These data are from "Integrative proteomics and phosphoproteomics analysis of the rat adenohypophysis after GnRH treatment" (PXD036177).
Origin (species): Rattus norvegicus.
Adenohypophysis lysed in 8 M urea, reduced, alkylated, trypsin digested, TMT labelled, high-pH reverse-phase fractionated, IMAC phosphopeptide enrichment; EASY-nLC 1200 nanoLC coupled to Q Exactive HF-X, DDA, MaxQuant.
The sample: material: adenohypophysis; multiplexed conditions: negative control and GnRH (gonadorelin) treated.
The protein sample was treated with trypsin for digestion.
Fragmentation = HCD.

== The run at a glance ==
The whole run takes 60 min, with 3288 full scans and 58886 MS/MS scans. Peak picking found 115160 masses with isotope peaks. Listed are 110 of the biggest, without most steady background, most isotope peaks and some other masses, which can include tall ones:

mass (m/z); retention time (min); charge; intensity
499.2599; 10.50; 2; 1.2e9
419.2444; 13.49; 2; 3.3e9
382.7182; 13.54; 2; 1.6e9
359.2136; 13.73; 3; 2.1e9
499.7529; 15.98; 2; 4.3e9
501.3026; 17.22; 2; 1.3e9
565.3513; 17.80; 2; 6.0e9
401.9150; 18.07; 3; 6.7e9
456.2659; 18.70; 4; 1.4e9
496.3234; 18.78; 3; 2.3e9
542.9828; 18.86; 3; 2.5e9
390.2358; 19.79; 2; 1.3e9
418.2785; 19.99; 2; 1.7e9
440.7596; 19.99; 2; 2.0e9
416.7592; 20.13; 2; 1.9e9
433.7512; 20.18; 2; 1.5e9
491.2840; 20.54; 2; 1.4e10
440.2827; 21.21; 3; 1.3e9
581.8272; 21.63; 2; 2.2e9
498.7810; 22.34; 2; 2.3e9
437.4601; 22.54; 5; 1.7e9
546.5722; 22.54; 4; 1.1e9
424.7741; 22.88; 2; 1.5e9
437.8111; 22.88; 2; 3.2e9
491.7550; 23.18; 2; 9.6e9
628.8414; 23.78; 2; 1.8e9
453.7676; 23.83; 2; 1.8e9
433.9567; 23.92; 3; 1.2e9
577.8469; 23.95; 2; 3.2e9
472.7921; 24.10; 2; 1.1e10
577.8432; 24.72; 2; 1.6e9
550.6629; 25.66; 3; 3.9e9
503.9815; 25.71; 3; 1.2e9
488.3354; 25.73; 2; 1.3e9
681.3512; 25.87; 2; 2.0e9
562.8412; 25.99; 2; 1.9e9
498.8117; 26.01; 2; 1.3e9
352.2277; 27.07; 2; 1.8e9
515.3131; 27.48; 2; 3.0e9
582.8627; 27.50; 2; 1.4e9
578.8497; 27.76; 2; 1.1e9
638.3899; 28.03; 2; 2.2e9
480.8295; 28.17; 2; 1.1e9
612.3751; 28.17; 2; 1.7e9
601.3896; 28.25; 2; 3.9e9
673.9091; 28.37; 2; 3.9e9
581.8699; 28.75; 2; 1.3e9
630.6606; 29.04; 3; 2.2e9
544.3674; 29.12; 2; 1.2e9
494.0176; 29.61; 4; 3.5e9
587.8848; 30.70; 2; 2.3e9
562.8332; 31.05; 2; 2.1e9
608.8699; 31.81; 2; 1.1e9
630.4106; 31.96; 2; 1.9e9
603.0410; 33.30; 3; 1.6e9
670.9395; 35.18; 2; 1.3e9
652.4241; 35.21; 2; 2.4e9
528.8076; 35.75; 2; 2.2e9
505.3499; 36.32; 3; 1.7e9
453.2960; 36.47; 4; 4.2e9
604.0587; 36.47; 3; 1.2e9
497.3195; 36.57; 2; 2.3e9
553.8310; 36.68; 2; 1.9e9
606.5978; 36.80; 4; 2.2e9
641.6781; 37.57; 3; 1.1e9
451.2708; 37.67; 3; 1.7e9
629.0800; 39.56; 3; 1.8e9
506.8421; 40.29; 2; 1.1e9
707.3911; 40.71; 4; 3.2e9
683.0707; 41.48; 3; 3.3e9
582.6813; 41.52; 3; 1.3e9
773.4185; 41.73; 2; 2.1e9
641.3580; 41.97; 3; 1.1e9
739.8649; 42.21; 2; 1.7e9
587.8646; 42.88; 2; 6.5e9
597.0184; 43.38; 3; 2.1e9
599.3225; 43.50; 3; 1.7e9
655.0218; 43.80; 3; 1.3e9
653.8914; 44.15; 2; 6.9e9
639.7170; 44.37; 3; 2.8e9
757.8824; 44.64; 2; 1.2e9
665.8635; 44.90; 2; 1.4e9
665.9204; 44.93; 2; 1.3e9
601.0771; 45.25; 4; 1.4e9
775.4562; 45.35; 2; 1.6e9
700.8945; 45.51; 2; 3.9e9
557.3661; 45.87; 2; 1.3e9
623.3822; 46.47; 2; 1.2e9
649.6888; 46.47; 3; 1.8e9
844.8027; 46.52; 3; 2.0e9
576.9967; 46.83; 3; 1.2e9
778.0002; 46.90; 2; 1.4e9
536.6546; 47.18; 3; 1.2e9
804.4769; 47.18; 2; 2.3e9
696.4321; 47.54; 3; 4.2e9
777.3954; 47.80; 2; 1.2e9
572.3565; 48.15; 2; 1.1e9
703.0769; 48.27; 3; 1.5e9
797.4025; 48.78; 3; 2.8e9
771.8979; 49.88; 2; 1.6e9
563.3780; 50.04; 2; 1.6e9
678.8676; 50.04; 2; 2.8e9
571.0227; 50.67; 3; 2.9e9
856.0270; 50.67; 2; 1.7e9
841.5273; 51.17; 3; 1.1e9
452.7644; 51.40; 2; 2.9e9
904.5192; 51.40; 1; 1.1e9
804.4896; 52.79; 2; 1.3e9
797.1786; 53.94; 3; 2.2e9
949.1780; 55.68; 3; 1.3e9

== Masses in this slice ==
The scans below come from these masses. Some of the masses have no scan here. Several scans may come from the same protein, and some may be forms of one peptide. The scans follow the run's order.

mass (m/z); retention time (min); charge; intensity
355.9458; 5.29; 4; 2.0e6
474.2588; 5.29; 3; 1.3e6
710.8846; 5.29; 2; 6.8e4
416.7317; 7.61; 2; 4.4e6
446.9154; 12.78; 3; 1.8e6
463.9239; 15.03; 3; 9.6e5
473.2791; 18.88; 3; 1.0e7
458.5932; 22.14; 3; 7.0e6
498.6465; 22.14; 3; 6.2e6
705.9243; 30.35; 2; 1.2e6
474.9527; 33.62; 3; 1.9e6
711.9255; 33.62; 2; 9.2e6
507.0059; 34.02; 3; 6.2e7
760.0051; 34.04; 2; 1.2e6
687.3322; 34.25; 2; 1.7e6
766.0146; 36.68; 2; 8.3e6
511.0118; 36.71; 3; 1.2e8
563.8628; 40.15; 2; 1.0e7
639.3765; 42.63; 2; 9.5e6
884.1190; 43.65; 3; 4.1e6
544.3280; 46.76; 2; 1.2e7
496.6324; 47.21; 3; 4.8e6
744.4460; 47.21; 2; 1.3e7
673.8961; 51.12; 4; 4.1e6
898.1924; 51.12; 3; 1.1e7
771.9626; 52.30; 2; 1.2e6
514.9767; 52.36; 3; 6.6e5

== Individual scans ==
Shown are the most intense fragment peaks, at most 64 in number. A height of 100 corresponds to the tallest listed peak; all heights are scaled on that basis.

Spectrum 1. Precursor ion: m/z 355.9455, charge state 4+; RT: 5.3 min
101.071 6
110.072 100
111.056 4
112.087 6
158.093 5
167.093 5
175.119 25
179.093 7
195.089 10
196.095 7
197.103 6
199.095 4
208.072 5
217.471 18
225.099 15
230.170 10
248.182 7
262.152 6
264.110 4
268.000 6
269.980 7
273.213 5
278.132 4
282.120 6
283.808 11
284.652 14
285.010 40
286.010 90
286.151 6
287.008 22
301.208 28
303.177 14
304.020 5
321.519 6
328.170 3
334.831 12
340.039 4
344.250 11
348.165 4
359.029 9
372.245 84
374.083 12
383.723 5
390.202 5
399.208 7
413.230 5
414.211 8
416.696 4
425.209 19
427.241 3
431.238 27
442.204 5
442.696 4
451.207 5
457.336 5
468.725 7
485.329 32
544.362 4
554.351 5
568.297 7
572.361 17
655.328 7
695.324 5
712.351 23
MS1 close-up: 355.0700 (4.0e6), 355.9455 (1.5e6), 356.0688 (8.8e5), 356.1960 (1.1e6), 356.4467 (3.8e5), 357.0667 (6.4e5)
Ions assigned:
- 175.119: y1 +R
- 303.177: y2 +Q
- 431.238: y3 +Q
- 568.297: y4 +H
- 284.652: y4++
- 655.328: y5 +S
- 328.170: y5++
- 712.351: y6 +G
- 425.209: y7++ +H
- 283.808: y7+++
- 468.725: y8++ +S
- 301.208: b1 +(tmt)-A
- 372.245: b2 +A
- 485.329: b3 +L
- 572.361: b4 +S
- 383.723: b6++ +HG
- 427.241: b7++ +S
- 158.093: y1-NH3
- 286.151: y2-NH3
- 413.230: y3-H2O
- 414.211: y3-NH3
- 695.324: y6-NH3
- 348.165: y6-NH3++
- 416.696: y7-NH3++
- 554.351: b4-H2O
- 273.213: a1
- 344.250: a2
- 457.336: a3
- 167.093: internal HG-CO
- 195.089: internal HG
- 197.103: internal SH-CO
- 225.099: internal SH
- 264.110: internal SHG-H2O
- 282.120: internal SHG
- 101.071: imm(Q)
- 110.072: imm(H)
- 112.087: imm(R-NH3)
- 230.170: cleaved tag
Ranking:
1. (tmt)-AALSHGSHQQR: very high

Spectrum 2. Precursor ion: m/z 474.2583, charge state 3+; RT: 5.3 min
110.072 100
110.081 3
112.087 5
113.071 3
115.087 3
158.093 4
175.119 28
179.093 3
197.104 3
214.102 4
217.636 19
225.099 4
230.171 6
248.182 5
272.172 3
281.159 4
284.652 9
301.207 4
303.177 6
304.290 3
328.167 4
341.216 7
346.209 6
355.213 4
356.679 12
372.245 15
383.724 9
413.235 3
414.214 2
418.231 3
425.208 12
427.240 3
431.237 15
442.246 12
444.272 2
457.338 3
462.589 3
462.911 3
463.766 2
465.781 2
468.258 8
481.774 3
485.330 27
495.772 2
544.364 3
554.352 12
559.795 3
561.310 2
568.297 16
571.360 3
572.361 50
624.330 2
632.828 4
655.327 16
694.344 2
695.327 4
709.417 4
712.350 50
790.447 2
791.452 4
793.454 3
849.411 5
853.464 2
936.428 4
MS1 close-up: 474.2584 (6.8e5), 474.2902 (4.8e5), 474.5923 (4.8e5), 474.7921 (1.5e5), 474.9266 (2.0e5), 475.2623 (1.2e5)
Same neutral mass as scan 1, at another charge and at about the same time. Recurring here: that scan's y2, y3, y4, y4++, y5, y5++, y6 and y7++.
Ions assigned:
- 175.119: y1 +R
- 303.177: y2 +Q
- 431.237: y3 +Q
- 568.297: y4 +H
- 284.652: y4++
- 655.327: y5 +S
- 328.167: y5++
- 712.350: y6 +G
- 356.679: y6++
- 849.411: y7 +H
- 425.208: y7++
- 936.428: y8 +S
- 301.207: b1 +(tmt)-A
- 372.245: b2 +A
- 485.330: b3 +L
- 572.361: b4 +S
- 709.417: b5 +H
- 355.213: b5++
- 383.724: b6++ +G
- 853.464: b7 +S
- 427.240: b7++
- 495.772: b8++ +H
- 559.795: b9++ +Q
- 158.093: y1-NH3
- 414.214: y3-NH3
- 694.344: y6-H2O
- 695.327: y6-NH3
- 554.352: b4-H2O
- 346.209: b5-H2O++
- 418.231: b7-H2O++
- 457.338: a3
- 544.364: a4
- 468.258: parent-H2O+++
- 197.104: internal SH-CO
- 225.099: internal SH
- 110.072: imm(H)
- 112.087: imm(R-NH3)
- 230.171: cleaved tag
Ranking:
1. (tmt)-AALSHGSHQQR: very high

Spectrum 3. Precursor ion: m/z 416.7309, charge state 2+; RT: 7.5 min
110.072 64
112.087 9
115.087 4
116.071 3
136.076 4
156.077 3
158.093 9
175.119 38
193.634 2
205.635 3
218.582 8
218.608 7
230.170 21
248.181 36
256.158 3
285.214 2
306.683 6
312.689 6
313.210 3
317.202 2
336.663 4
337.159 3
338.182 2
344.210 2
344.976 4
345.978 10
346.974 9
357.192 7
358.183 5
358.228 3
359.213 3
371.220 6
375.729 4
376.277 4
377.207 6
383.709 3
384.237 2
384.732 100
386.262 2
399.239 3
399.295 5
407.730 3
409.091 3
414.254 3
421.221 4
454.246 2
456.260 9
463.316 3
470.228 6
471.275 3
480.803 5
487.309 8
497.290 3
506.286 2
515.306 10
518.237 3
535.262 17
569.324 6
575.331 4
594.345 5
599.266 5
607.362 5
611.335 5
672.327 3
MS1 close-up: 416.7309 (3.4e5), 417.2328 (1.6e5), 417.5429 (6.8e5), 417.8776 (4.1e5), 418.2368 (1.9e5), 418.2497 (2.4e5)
Ions assigned: no assignments
Ranking: unidentified

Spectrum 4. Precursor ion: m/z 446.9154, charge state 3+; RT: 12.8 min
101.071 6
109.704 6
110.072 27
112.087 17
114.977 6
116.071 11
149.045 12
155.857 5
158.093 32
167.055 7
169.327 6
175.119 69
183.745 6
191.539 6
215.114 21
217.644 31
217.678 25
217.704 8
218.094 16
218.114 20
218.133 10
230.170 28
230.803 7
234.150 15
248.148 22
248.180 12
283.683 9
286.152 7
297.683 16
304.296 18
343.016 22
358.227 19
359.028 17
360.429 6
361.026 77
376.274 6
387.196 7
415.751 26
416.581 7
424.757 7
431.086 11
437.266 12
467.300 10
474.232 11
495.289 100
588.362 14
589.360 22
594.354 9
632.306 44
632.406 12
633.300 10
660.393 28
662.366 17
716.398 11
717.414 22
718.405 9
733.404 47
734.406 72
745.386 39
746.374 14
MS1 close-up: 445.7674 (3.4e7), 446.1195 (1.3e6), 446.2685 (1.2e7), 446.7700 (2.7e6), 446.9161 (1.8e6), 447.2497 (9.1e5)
Ions assigned:
- 175.119: y1 +R
- 387.196: y3 +PD
- 474.232: y4 +S
- 632.306: y6 +GT
- 745.386: y7 +L
- 358.227: b1 +(tmt)-Q
- 495.289: b2 +H
- 248.148: b2++
- 594.354: b3 +V
- 297.683: b3++
- 158.093: y1-NH3
- 467.300: a2
- 101.071: imm(Q)
- 110.072: imm(H)
- 112.087: imm(R-NH3)
- 230.170: cleaved tag
Ranking:
1. (tmt)-QHVLGTSPDR: very high

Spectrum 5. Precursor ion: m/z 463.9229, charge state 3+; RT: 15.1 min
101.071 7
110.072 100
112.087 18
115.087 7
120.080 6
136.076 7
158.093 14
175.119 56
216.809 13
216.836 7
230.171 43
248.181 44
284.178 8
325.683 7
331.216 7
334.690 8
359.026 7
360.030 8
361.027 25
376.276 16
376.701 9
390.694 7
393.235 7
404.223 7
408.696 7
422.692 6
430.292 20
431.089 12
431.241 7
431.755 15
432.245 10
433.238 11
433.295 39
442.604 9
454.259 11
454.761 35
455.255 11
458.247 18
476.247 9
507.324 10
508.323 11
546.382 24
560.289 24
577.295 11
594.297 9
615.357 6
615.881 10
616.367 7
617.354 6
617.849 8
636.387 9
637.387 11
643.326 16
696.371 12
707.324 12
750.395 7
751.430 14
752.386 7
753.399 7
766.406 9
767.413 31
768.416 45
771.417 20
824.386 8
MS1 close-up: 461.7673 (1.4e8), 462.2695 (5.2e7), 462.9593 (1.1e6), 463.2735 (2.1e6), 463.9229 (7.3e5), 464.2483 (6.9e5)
Ions assigned:
- 376.276: y1 +K(tmt)
- 433.295: y2 +G
- 546.382: y3 +L
- 560.289: b4
- 707.324: b5 +M(ox)
- 422.692: b6++ +H
- 643.326: b5-CH4SO
- 458.247: parent-NH3+++
- 110.072: imm(H)
- 230.171: cleaved tag
Ranking:
1. (tmt)-ASGDM(ox)HLGK(tmt): high

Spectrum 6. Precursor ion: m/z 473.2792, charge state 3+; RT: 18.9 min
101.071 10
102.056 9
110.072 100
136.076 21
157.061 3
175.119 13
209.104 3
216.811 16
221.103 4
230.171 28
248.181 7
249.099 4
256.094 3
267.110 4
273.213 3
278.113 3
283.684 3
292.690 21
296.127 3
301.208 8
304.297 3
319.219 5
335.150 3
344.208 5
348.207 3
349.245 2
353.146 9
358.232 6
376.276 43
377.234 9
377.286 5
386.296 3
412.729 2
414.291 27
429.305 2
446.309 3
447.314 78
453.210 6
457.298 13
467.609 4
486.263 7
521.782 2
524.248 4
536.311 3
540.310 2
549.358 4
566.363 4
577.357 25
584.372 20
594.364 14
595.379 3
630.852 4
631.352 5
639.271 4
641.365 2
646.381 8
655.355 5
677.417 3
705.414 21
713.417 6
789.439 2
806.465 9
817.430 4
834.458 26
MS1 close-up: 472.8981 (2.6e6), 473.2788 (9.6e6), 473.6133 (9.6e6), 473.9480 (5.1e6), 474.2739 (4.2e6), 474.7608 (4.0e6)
Ions assigned:
- 376.276: y1 +K(tmt)
- 447.314: y2 +A
- 584.372: y3 +H
- 292.690: y3++
- 713.417: y4 +E
- 301.208: b1 +(tmt)-A
- 414.291: b2 +L
- 577.357: b3 +Y
- 705.414: b4 +Q
- 834.458: b5 +E
- 486.263: b6++ +H
- 521.782: b7++ +A
- 429.305: y2-H2O
- 566.363: y3-H2O
- 348.207: y4-H2O++
- 412.729: y5-NH3++
- 817.430: b5-NH3
- 273.213: a1
- 386.296: a2
- 549.358: a3
- 677.417: a4
- 806.465: a5
- 209.104: internal HA
- 249.099: internal EH-H2O
- 267.110: internal EH
- 101.071: imm(Q)
- 102.056: imm(E)
- 110.072: imm(H)
- 136.076: imm(Y)
- 230.171: cleaved tag
Ranking:
1. (tmt)-ALYQEHAK(tmt): very high

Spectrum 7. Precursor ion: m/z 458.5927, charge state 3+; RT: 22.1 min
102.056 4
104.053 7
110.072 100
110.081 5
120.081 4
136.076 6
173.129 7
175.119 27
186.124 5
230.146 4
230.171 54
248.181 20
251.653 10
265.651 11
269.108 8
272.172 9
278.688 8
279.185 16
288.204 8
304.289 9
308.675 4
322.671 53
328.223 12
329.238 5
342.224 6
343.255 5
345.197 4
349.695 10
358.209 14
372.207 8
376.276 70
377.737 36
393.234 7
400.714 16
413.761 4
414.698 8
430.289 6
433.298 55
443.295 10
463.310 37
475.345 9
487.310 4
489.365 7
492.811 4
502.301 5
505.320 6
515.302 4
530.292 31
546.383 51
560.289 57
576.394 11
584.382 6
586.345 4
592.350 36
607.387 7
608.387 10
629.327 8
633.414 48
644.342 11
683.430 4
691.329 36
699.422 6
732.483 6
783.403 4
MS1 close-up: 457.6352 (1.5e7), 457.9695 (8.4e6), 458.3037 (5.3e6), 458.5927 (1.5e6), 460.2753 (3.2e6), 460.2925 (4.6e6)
Relative to scan 5, this peptide measures about 15.99 Da lighter. Recurring here: that scan's b4, y1, y2 and y3. Moved by the same mass, divided by the ion's charge: scan 5's b5 to 691.329, b6++ to 414.698.
Ions assigned:
- 376.276: y1 +K(tmt)
- 433.298: y2 +G
- 546.383: y3 +L
- 342.224: y4++ +H
- 560.289: b4
- 691.329: b5 +M
- 414.698: b6++ +H
- 104.053: imm(M)
- 110.072: imm(H)
- 230.171: cleaved tag
Ranking:
1. (tmt)-ASGDMHLGK(tmt): high

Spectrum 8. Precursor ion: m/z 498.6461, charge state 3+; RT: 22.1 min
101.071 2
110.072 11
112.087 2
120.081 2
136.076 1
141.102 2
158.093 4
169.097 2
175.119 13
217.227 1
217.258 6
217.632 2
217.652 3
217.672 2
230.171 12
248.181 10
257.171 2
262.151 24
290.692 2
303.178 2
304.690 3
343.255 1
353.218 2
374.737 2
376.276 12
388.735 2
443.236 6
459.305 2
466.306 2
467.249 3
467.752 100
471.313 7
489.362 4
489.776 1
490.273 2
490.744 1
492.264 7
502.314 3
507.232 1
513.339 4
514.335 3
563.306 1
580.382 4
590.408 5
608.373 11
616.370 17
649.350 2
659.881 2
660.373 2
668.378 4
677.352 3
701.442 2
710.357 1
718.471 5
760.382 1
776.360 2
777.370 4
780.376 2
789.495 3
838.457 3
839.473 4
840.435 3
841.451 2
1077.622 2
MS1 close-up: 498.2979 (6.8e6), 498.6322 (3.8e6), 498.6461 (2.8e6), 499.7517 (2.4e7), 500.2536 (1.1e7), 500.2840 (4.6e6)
Ions assigned:
- 376.276: y1 +K(tmt)
- 489.362: y2 +L
- 590.408: y3 +T
- 718.471: y4 +Q
- 343.255: b1 +(tmt)-L
- 471.313: b2 +Q
- 608.373: b3 +H
- 304.690: b3++
- 353.218: b4++ +P
- 388.735: b5++ +A
- 701.442: y4-NH3
- 580.382: a3
- 101.071: imm(Q)
- 110.072: imm(H)
- 230.171: cleaved tag
Ranking:
1. (tmt)-LQHPAQTLK(tmt): very high

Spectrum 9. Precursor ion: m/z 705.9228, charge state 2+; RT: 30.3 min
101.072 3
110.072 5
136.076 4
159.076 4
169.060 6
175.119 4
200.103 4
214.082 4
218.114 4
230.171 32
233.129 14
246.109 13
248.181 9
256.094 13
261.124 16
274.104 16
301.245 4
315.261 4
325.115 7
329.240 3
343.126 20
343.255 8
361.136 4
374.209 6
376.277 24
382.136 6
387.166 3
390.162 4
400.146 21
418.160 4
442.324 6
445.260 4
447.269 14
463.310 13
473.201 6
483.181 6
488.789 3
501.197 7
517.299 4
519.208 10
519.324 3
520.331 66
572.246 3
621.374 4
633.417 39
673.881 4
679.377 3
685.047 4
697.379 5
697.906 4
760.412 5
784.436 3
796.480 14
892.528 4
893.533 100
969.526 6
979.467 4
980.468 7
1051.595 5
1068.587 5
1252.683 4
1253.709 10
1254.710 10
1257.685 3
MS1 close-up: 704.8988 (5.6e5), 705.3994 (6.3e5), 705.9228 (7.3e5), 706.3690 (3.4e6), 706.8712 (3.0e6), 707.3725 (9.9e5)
Ions assigned:
- 376.277: y1 +K(tmt)
- 621.374: y4 +STG
- 784.436: y5 +Y
- 969.526: y7 +GQ
- 1068.587: y8 +V
- 343.255: b1 +(tmt)-L
- 442.324: b2 +V
- 315.261: a1
- 101.072: imm(Q)
- 136.076: imm(Y)
- 230.171: cleaved tag
Ranking:
1. (tmt)-LVGQYSTGK(tmt): moderate
2. (tmt)-LNSSFIGSK(tmt): very low
More than one peptide fits the precursor and some of the fragments.

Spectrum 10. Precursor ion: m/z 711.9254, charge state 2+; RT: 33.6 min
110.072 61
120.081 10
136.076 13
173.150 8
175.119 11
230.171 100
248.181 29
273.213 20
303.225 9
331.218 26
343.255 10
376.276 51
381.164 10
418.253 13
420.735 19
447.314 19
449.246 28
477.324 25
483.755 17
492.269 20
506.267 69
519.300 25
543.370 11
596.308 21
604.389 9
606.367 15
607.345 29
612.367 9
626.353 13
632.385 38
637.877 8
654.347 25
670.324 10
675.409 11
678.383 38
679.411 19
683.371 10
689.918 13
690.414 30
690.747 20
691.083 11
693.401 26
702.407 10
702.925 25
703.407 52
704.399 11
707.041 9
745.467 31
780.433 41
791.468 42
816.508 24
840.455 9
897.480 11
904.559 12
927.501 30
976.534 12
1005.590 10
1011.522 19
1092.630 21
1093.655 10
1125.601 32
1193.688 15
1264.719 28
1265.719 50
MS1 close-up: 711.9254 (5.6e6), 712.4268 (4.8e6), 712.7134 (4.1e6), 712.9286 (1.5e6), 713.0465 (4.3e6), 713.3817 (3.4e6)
Ions assigned:
- 376.276: y1 +K(tmt)
- 447.314: y2 +A
- 607.345: y3 +C(cam)
- 678.383: y4 +A
- 791.468: y5 +L
- 904.559: y6 +I
- 1005.590: y7 +T
- 1092.630: y8 +S
- 331.218: b1 +(tmt)-T
- 418.253: b2 +S
- 519.300: b3 +T
- 632.385: b4 +I
- 745.467: b5 +L
- 816.508: b6 +A
- 976.534: b7 +C(cam)
- 303.225: a1
- 604.389: a4
- 702.925: parent-H2O++
- 703.407: parent-NH3++
- 230.171: cleaved tag
Ranking:
1. (tmt)-TSTILAC(cam)AK(tmt): very high
Another precursor seems to contribute: (tmt)-ISLC(cam)HGNPTFSSETK(tmt) (3+, m/z 712.71): y2 477.324, b3 543.370, y3 606.367, y4 693.401, y5 780.433, b6 897.480, y6 927.501, b7 1011.522, y8 1125.601

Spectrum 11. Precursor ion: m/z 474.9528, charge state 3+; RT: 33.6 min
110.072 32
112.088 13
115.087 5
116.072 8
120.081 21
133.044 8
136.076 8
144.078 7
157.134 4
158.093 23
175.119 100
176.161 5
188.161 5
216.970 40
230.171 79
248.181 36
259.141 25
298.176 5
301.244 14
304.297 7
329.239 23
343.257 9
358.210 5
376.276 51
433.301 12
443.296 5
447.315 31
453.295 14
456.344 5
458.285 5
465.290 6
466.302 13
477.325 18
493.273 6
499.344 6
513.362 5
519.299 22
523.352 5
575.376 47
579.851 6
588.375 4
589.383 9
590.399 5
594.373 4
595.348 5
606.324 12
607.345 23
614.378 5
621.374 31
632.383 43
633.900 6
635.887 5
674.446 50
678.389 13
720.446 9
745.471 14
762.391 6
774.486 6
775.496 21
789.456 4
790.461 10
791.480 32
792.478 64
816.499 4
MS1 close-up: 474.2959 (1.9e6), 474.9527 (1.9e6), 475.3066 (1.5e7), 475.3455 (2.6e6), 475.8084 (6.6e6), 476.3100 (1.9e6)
Same neutral mass as scan 10, in a different charge state and at about the same time. Shared peaks include that scan's b3, b4, b5, b6, y1, y2, y3 and y4.
Ions assigned:
- 376.276: y1 +K(tmt)
- 447.315: y2 +A
- 607.345: y3 +C(cam)
- 678.389: y4 +A
- 519.299: b3 +(tmt)-TST
- 632.383: b4 +I
- 745.471: b5 +L
- 816.499: b6 +A
- 614.378: b4-H2O
- 133.044: imm(C(cam))
- 230.171: cleaved tag
Ranking:
1. (tmt)-TSTILAC(cam)AK(tmt): very high

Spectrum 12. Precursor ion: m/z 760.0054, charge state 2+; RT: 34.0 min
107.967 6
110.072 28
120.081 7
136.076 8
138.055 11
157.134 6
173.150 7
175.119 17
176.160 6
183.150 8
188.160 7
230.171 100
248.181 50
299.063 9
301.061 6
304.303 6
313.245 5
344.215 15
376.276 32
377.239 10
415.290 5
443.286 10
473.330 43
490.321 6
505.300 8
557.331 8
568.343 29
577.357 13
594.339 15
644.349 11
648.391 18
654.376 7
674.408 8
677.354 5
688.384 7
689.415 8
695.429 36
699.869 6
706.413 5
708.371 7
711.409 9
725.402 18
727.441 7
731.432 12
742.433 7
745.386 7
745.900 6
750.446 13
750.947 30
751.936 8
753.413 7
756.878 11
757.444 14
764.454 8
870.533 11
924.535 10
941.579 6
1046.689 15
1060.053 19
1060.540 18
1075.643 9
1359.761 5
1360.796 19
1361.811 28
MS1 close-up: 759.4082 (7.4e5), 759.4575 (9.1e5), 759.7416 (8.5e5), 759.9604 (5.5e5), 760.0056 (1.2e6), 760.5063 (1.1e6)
Ions assigned:
- 376.276: y1 +K(tmt)
- 473.330: y2 +P
- 377.239: b1 +(tmt)-F
- 505.300: b2 +Q
- 689.415: b4 +AL
- 1046.689: b5 +K(tmt)
- 120.081: imm(F)
- 230.171: cleaved tag
Ranking:
1. (tmt)-FQALK(tmt)PK(tmt): high

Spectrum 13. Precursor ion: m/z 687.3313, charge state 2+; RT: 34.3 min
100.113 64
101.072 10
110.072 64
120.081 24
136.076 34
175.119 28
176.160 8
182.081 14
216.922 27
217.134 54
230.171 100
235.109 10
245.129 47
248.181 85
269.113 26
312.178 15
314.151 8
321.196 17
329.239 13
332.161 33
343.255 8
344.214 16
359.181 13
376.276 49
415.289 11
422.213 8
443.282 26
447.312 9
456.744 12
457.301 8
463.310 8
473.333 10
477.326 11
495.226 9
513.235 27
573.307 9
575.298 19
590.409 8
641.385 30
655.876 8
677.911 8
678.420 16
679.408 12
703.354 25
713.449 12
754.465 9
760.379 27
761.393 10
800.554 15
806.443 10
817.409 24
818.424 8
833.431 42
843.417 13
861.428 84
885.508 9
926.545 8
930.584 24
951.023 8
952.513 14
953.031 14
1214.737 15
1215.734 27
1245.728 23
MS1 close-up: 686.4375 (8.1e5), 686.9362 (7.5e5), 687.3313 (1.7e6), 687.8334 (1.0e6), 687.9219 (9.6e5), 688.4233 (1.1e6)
Ions assigned:
- 182.081: y1 +Y
- 269.113: y2 +S
- 513.235: y4 +PF
- 575.298: b5
- 703.354: b6 +Q
- 760.379: b7 +G
- 861.428: b8 +T
- 495.226: y4-H2O
- 843.417: b8-H2O
- 833.431: a8
- 314.151: internal PFS-H2O
- 332.161: internal PFS
- 101.072: imm(Q)
- 120.081: imm(F)
- 136.076: imm(Y)
- 230.171: cleaved tag
Ranking:
1. (tmt)-SGGSGQGTPFSY: very high

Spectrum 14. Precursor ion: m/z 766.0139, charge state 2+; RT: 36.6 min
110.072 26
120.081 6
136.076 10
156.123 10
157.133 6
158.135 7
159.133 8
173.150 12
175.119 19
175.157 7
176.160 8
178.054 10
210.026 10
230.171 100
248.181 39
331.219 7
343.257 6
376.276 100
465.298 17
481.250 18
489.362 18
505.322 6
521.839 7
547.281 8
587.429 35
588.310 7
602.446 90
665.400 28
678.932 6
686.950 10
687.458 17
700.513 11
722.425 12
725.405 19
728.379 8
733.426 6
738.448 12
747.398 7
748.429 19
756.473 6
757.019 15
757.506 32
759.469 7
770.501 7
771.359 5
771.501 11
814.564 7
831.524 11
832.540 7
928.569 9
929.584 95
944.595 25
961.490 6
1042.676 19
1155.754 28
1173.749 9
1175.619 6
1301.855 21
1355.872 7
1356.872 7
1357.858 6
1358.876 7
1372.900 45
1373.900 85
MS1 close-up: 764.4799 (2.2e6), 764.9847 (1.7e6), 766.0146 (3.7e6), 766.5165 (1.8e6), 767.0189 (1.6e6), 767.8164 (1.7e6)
Ions assigned:
- 376.276: y1 +K(tmt)
- 489.362: y2 +I
- 602.446: y3 +L
- 831.524: y5 +ND
- 944.595: y6 +L
- 587.429: b1 +(tmt)-K(tmt)
- 700.513: b2 +L
- 814.564: b3 +N
- 929.584: b4 +D
- 465.298: b4++
- 1042.676: b5 +L
- 521.839: b5++
- 1155.754: b6 +I
- 757.019: parent-H2O++
- 757.506: parent-NH3++
- 230.171: cleaved tag
Ranking:
1. (tmt)-K(tmt)LNDLIK(tmt): very high

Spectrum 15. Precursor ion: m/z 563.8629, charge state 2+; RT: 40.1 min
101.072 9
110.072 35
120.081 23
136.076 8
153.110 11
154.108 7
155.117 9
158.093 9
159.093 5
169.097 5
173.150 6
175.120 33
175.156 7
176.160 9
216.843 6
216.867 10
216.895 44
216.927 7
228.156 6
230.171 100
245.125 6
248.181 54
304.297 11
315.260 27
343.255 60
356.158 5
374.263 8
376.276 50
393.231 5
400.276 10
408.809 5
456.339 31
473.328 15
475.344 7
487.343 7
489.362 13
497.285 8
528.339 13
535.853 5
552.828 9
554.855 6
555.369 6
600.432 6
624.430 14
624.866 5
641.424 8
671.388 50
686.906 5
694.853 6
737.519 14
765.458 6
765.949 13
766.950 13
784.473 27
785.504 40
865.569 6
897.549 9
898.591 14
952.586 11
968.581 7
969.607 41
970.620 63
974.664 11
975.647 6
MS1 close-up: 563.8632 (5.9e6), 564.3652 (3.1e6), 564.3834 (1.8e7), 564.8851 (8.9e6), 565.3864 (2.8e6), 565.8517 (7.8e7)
Ions assigned:
- 175.120: y1 +R
- 671.388: y6
- 784.473: y7 +I
- 343.255: b1 +(tmt)-I
- 456.339: b2 +I
- 624.430: b4 +PA
- 737.519: b5 +L
- 865.569: b6 +Q
- 158.093: y1-NH3
- 245.125: y2-NH3
- 315.260: a1
- 554.855: parent-H2O++
- 101.072: imm(Q)
- 230.171: cleaved tag
Ranking:
1. (tmt)-IIPALQSR: high

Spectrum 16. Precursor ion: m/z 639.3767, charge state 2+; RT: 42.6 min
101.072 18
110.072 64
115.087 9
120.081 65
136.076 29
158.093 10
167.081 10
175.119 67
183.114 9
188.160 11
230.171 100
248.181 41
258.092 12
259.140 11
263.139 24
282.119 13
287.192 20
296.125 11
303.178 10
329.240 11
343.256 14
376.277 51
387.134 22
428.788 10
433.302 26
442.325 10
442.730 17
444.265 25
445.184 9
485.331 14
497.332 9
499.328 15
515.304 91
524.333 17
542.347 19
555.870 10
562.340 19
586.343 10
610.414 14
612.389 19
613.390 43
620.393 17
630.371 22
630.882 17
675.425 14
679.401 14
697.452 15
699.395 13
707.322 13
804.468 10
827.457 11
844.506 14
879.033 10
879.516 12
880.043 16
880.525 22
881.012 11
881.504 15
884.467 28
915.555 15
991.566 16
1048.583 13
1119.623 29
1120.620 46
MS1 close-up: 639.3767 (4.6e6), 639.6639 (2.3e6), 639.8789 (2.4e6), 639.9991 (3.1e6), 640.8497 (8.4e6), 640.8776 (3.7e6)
Ions assigned:
- 175.119: y1 +R
- 991.566: y9
- 287.192: b1 +(tmt)-G
- 497.332: b3 +PI
- 610.414: b4 +L
- 697.452: b5 +S
- 844.506: b6 +F
- 915.555: b7 +A
- 158.093: y1-NH3
- 259.140: y2-NH3
- 630.371: parent-H2O++
- 120.081: imm(F)
- 230.171: cleaved tag
Ranking:
1. (tmt)-GPILSFASTR: very high

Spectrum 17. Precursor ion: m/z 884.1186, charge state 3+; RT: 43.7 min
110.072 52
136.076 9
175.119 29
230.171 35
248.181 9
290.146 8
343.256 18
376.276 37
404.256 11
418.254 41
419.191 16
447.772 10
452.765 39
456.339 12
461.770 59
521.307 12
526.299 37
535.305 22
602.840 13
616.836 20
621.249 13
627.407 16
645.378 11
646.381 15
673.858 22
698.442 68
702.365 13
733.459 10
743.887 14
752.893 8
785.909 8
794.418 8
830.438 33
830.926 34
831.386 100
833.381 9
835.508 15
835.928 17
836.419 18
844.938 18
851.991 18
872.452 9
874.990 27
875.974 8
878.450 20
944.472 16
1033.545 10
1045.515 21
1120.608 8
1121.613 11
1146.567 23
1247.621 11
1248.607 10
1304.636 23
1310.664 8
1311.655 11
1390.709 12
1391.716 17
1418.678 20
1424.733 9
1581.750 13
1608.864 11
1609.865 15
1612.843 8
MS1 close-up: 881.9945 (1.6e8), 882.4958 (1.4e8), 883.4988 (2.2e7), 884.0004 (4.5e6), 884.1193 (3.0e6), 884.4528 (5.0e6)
Ions assigned:
- 175.119: y1 +R
- 290.146: y2 +D
- 419.191: y3 +E
- 621.249: y5 +SD
- 831.386: y7 +PI
- 944.472: y8 +L
- 1045.515: y9 +T
- 1146.567: y10 +T
- 1247.621: y11 +T
- 1304.636: y12 +G
- 1418.678: y13 +N
- 1581.750: y14 +Y
- 627.407: b4
- 698.442: b5 +A
- 835.508: b6 +H
- 418.254: b6++
- 461.770: b7++ +S
- 535.305: b8++ +F
- 616.836: b9++ +Y
- 673.858: b10++ +N
- 702.365: b11++ +G
- 752.893: b12++ +T
- 452.765: b7-H2O++
- 526.299: b8-H2O++
- 743.887: b12-H2O++
- 794.418: b13-H2O++
- 844.938: b14-H2O++
- 878.450: parent-NH3+++
- 110.072: imm(H)
- 136.076: imm(Y)
- 230.171: cleaved tag
Ranking:
1. (tmt)-VINAAHSFYNGTTTLPISDEDR: very high

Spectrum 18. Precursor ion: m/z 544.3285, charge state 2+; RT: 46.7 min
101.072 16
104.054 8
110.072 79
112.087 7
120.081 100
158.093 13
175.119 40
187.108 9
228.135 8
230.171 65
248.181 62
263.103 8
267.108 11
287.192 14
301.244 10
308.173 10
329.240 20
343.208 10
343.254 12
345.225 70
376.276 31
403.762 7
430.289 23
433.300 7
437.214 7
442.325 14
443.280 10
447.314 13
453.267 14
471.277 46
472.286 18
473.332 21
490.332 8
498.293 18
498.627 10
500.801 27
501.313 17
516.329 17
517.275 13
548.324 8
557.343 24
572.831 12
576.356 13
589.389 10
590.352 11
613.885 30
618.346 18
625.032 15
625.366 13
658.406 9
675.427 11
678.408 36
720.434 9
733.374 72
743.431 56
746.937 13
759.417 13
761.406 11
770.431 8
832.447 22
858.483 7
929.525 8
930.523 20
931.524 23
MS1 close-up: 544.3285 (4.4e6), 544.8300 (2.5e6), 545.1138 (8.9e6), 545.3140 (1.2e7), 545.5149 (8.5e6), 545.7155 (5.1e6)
Ions assigned:
- 175.119: y1 +R
- 345.225: y3 +LG
- 759.417: y6 +LWD
- 329.240: b1 +(tmt)-V
- 442.325: b2 +L
- 743.431: b4 +WD
- 158.093: y1-NH3
- 301.244: a1
- 112.087: imm(R-NH3)
- 230.171: cleaved tag
Ranking:
1. (tmt)-VLWDLGR: high

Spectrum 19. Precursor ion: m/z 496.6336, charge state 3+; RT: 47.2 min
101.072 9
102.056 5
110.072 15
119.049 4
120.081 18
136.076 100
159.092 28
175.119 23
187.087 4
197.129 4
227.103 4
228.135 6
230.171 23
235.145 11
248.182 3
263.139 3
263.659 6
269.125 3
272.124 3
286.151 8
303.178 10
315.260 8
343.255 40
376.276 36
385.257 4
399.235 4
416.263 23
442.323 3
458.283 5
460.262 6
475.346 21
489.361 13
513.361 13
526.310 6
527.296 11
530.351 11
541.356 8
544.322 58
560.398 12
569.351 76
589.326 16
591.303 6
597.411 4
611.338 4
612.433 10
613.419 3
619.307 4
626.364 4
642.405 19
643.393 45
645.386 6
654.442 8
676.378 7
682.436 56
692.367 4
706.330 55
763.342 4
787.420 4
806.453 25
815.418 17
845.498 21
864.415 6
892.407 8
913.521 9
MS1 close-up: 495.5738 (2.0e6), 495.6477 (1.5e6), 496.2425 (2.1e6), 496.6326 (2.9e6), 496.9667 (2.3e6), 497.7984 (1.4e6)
Ions assigned:
- 175.119: y1 +R
- 303.178: y2 +Q
- 416.263: y3 +L
- 544.322: y4 +Q
- 643.393: y5 +V
- 806.453: y6 +Y
- 343.255: b1 +(tmt)-L
- 569.351: b3 +PE
- 682.436: b4 +I
- 845.498: b5 +Y
- 286.151: y2-NH3
- 399.235: y3-NH3
- 526.310: y4-H2O
- 527.296: y4-NH3
- 626.364: y5-NH3
- 315.260: a1
- 541.356: a3
- 654.442: a4
- 227.103: internal PE
- 228.135: internal VQ
- 235.145: internal YV-CO
- 263.139: internal YV
- 101.072: imm(Q)
- 102.056: imm(E)
- 136.076: imm(Y)
- 230.171: cleaved tag
Ranking:
1. (tmt)-LPEIYVQLQR: very high

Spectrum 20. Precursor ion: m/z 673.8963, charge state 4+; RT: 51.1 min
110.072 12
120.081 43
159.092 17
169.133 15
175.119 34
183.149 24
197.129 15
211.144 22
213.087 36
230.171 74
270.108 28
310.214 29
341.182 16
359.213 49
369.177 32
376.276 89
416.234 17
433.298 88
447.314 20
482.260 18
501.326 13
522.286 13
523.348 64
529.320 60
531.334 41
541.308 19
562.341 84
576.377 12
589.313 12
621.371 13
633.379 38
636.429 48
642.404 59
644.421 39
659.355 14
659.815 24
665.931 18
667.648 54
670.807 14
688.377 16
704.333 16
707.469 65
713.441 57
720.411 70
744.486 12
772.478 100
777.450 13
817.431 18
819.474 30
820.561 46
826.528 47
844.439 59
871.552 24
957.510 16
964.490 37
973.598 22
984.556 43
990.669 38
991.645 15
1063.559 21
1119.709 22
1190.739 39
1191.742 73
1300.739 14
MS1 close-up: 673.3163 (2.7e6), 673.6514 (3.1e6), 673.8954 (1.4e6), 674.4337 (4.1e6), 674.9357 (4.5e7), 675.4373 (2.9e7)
Ions assigned:
- 376.276: y1 +K(tmt)
- 433.298: y2 +G
- 562.341: y3 +E
- 633.379: y4 +A
- 720.411: y5 +S
- 819.474: y6 +V
- 1300.739: y11
- 531.334: b3 +(tmt)-SLT
- 644.421: b4 +L
- 772.478: b5 +Q
- 984.556: b7 +PD
- 744.486: a5
- 270.108: internal PGD
- 310.214: internal PIV
- 369.177: internal VPGD
- 482.260: internal PGDVI
- 230.171: cleaved tag
Ranking:
1. (tmt)-SLTLQPDPIVVPGDVIVSAEGK(tmt): very high

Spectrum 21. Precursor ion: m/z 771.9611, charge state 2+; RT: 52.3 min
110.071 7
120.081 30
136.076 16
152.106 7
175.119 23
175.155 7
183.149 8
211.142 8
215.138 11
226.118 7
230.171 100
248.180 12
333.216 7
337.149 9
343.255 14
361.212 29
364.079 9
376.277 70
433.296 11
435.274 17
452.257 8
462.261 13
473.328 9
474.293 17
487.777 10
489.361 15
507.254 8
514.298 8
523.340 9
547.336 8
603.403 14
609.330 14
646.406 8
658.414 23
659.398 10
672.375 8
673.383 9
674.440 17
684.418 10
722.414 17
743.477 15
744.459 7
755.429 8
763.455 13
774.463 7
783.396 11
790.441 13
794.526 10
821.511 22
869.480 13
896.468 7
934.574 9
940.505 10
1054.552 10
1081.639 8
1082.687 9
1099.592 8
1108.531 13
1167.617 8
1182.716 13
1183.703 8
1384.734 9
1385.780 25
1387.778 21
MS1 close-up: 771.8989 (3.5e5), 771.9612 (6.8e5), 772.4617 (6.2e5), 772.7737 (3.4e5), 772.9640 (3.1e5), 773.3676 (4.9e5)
Ions assigned:
- 376.277: y1 +K(tmt)
- 489.361: y2 +L
- 603.403: y3 +N
- 674.440: y4 +A
- 821.511: y5 +F
- 1182.716: y8 +TFL
- 361.212: b1 +(tmt)-M
- 462.261: b2 +T
- 609.330: b3 +F
- 722.414: b4 +L
- 869.480: b5 +F
- 940.505: b6 +A
- 1054.552: b7 +N
- 333.216: a1
- 763.455: parent-NH3++
- 120.081: imm(F)
- 230.171: cleaved tag
Ranking:
1. (tmt)-MTFLFANLK(tmt): very high

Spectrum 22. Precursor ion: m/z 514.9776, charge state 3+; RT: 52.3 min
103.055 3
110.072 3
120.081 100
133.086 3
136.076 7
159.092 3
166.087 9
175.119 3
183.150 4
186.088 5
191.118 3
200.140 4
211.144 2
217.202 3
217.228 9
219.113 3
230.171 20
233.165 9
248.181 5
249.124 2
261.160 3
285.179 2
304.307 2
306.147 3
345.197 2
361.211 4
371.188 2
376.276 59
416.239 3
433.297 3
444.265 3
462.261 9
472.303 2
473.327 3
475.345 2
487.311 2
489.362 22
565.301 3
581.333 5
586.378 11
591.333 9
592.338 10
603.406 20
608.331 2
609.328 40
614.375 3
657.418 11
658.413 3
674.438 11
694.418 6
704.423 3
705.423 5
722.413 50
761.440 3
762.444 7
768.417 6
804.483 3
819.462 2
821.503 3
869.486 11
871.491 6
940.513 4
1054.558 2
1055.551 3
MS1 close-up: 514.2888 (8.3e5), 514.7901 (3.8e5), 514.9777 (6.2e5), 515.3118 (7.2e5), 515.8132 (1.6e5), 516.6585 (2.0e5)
The same neutral mass as scan 21, in a different charge state and at about the same time. Shared peaks include that scan's b5, b6, b7, y1, y2, y3, y4 and y5.
Ions assigned:
- 376.276: y1 +K(tmt)
- 489.362: y2 +L
- 603.406: y3 +N
- 674.438: y4 +A
- 821.503: y5 +F
- 361.211: b1 +(tmt)-M
- 462.261: b2 +T
- 609.328: b3 +F
- 722.413: b4 +L
- 869.486: b5 +F
- 940.513: b6 +A
- 1054.558: b7 +N
- 586.378: y3-NH3
- 657.418: y4-NH3
- 804.483: y5-NH3
- 581.333: a3
- 694.418: a4
- 186.088: internal AN
- 191.118: internal FA-CO
- 219.113: internal FA
- 233.165: internal FL-CO
- 249.124: internal TF
- 261.160: internal FL
- 120.081: imm(F)
- 230.171: cleaved tag
Ranking:
1. (tmt)-MTFLFANLK(tmt): very high

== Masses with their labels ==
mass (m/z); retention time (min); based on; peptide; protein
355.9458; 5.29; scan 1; (tmt)-AALSHGSHQQR; Nptxr
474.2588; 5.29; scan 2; (tmt)-AALSHGSHQQR; Nptxr
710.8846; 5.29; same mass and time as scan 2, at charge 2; (tmt)-AALSHGSHQQR; Nptxr
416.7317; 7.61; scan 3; unassigned; -
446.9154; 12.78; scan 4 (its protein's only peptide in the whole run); (tmt)-QHVLGTSPDR; Them6 (rests on one peptide)
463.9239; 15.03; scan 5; (tmt)-ASGDM(ox)HLGK(tmt); Tbc1d9b
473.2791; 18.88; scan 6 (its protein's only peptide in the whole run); (tmt)-ALYQEHAK(tmt); Paxbp1 (rests on one peptide)
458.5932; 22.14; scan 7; (tmt)-ASGDMHLGK(tmt); Tbc1d9b
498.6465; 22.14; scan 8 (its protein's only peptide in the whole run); (tmt)-LQHPAQTLK(tmt); Mfsd10 (rests on one peptide)
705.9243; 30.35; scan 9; (tmt)-LVGQYSTGK(tmt) (uncertain); Ehd1 (or a close relative), if the peptide is right
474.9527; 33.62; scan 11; (tmt)-TSTILAC(cam)AK(tmt); Rfc5
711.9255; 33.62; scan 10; (tmt)-TSTILAC(cam)AK(tmt); Rfc5
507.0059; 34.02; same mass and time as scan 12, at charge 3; (tmt)-FQALK(tmt)PK(tmt); Ehd1
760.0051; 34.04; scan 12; (tmt)-FQALK(tmt)PK(tmt); Ehd1
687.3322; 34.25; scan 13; (tmt)-SGGSGQGTPFSY; Nptxr
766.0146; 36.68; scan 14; (tmt)-K(tmt)LNDLIK(tmt); Ehd1 (or a close relative)
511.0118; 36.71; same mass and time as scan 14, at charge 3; (tmt)-K(tmt)LNDLIK(tmt); Ehd1 (or a close relative)
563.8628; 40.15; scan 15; (tmt)-IIPALQSR; Rfc5
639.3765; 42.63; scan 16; (tmt)-GPILSFASTR; Rfc5
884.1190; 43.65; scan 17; (tmt)-VINAAHSFYNGTTTLPISDEDR; Gmps
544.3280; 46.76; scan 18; (tmt)-VLWDLGR; Kbtbd2
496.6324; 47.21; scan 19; (tmt)-LPEIYVQLQR; a variant or close relative of Ehd1
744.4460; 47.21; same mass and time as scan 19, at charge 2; (tmt)-LPEIYVQLQR; a variant or close relative of Ehd1
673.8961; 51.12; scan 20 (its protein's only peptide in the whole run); (tmt)-SLTLQPDPIVVPGDVIVSAEGK(tmt); Gm2a (rests on one peptide)
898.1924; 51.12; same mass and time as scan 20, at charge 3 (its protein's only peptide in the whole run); (tmt)-SLTLQPDPIVVPGDVIVSAEGK(tmt); Gm2a (rests on one peptide)
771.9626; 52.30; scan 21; (tmt)-MTFLFANLK(tmt); Tbc1d9b
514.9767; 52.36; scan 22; (tmt)-MTFLFANLK(tmt); Tbc1d9b

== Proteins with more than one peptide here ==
- Scans 1, 2 and 13: 2 peptides of Neuronal pentraxin receptor (Nptxr, O35764). These scans cover residues 248-258 and 323-334 of its 494 residues.
- Scans 5, 7, 21 and 22: 2 peptides of TBC1 domain family member 9B (Tbc1d9b, F1LRL4). These scans cover residues 373-381 and 1122-1130 of its 1263 residues.
- Scans 10, 11, 15 and 16: 3 peptides of Replication factor C subunit 5 (Rfc5, B5DF29). These scans cover residues 74-82, 110-119 and 168-175 of its 347 residues.
- Scans 12, 14 and 19: 3 peptides of EH domain-containing protein 1 (Ehd1, Q641Z6) or of its close relatives. Scan 9 may belong here too.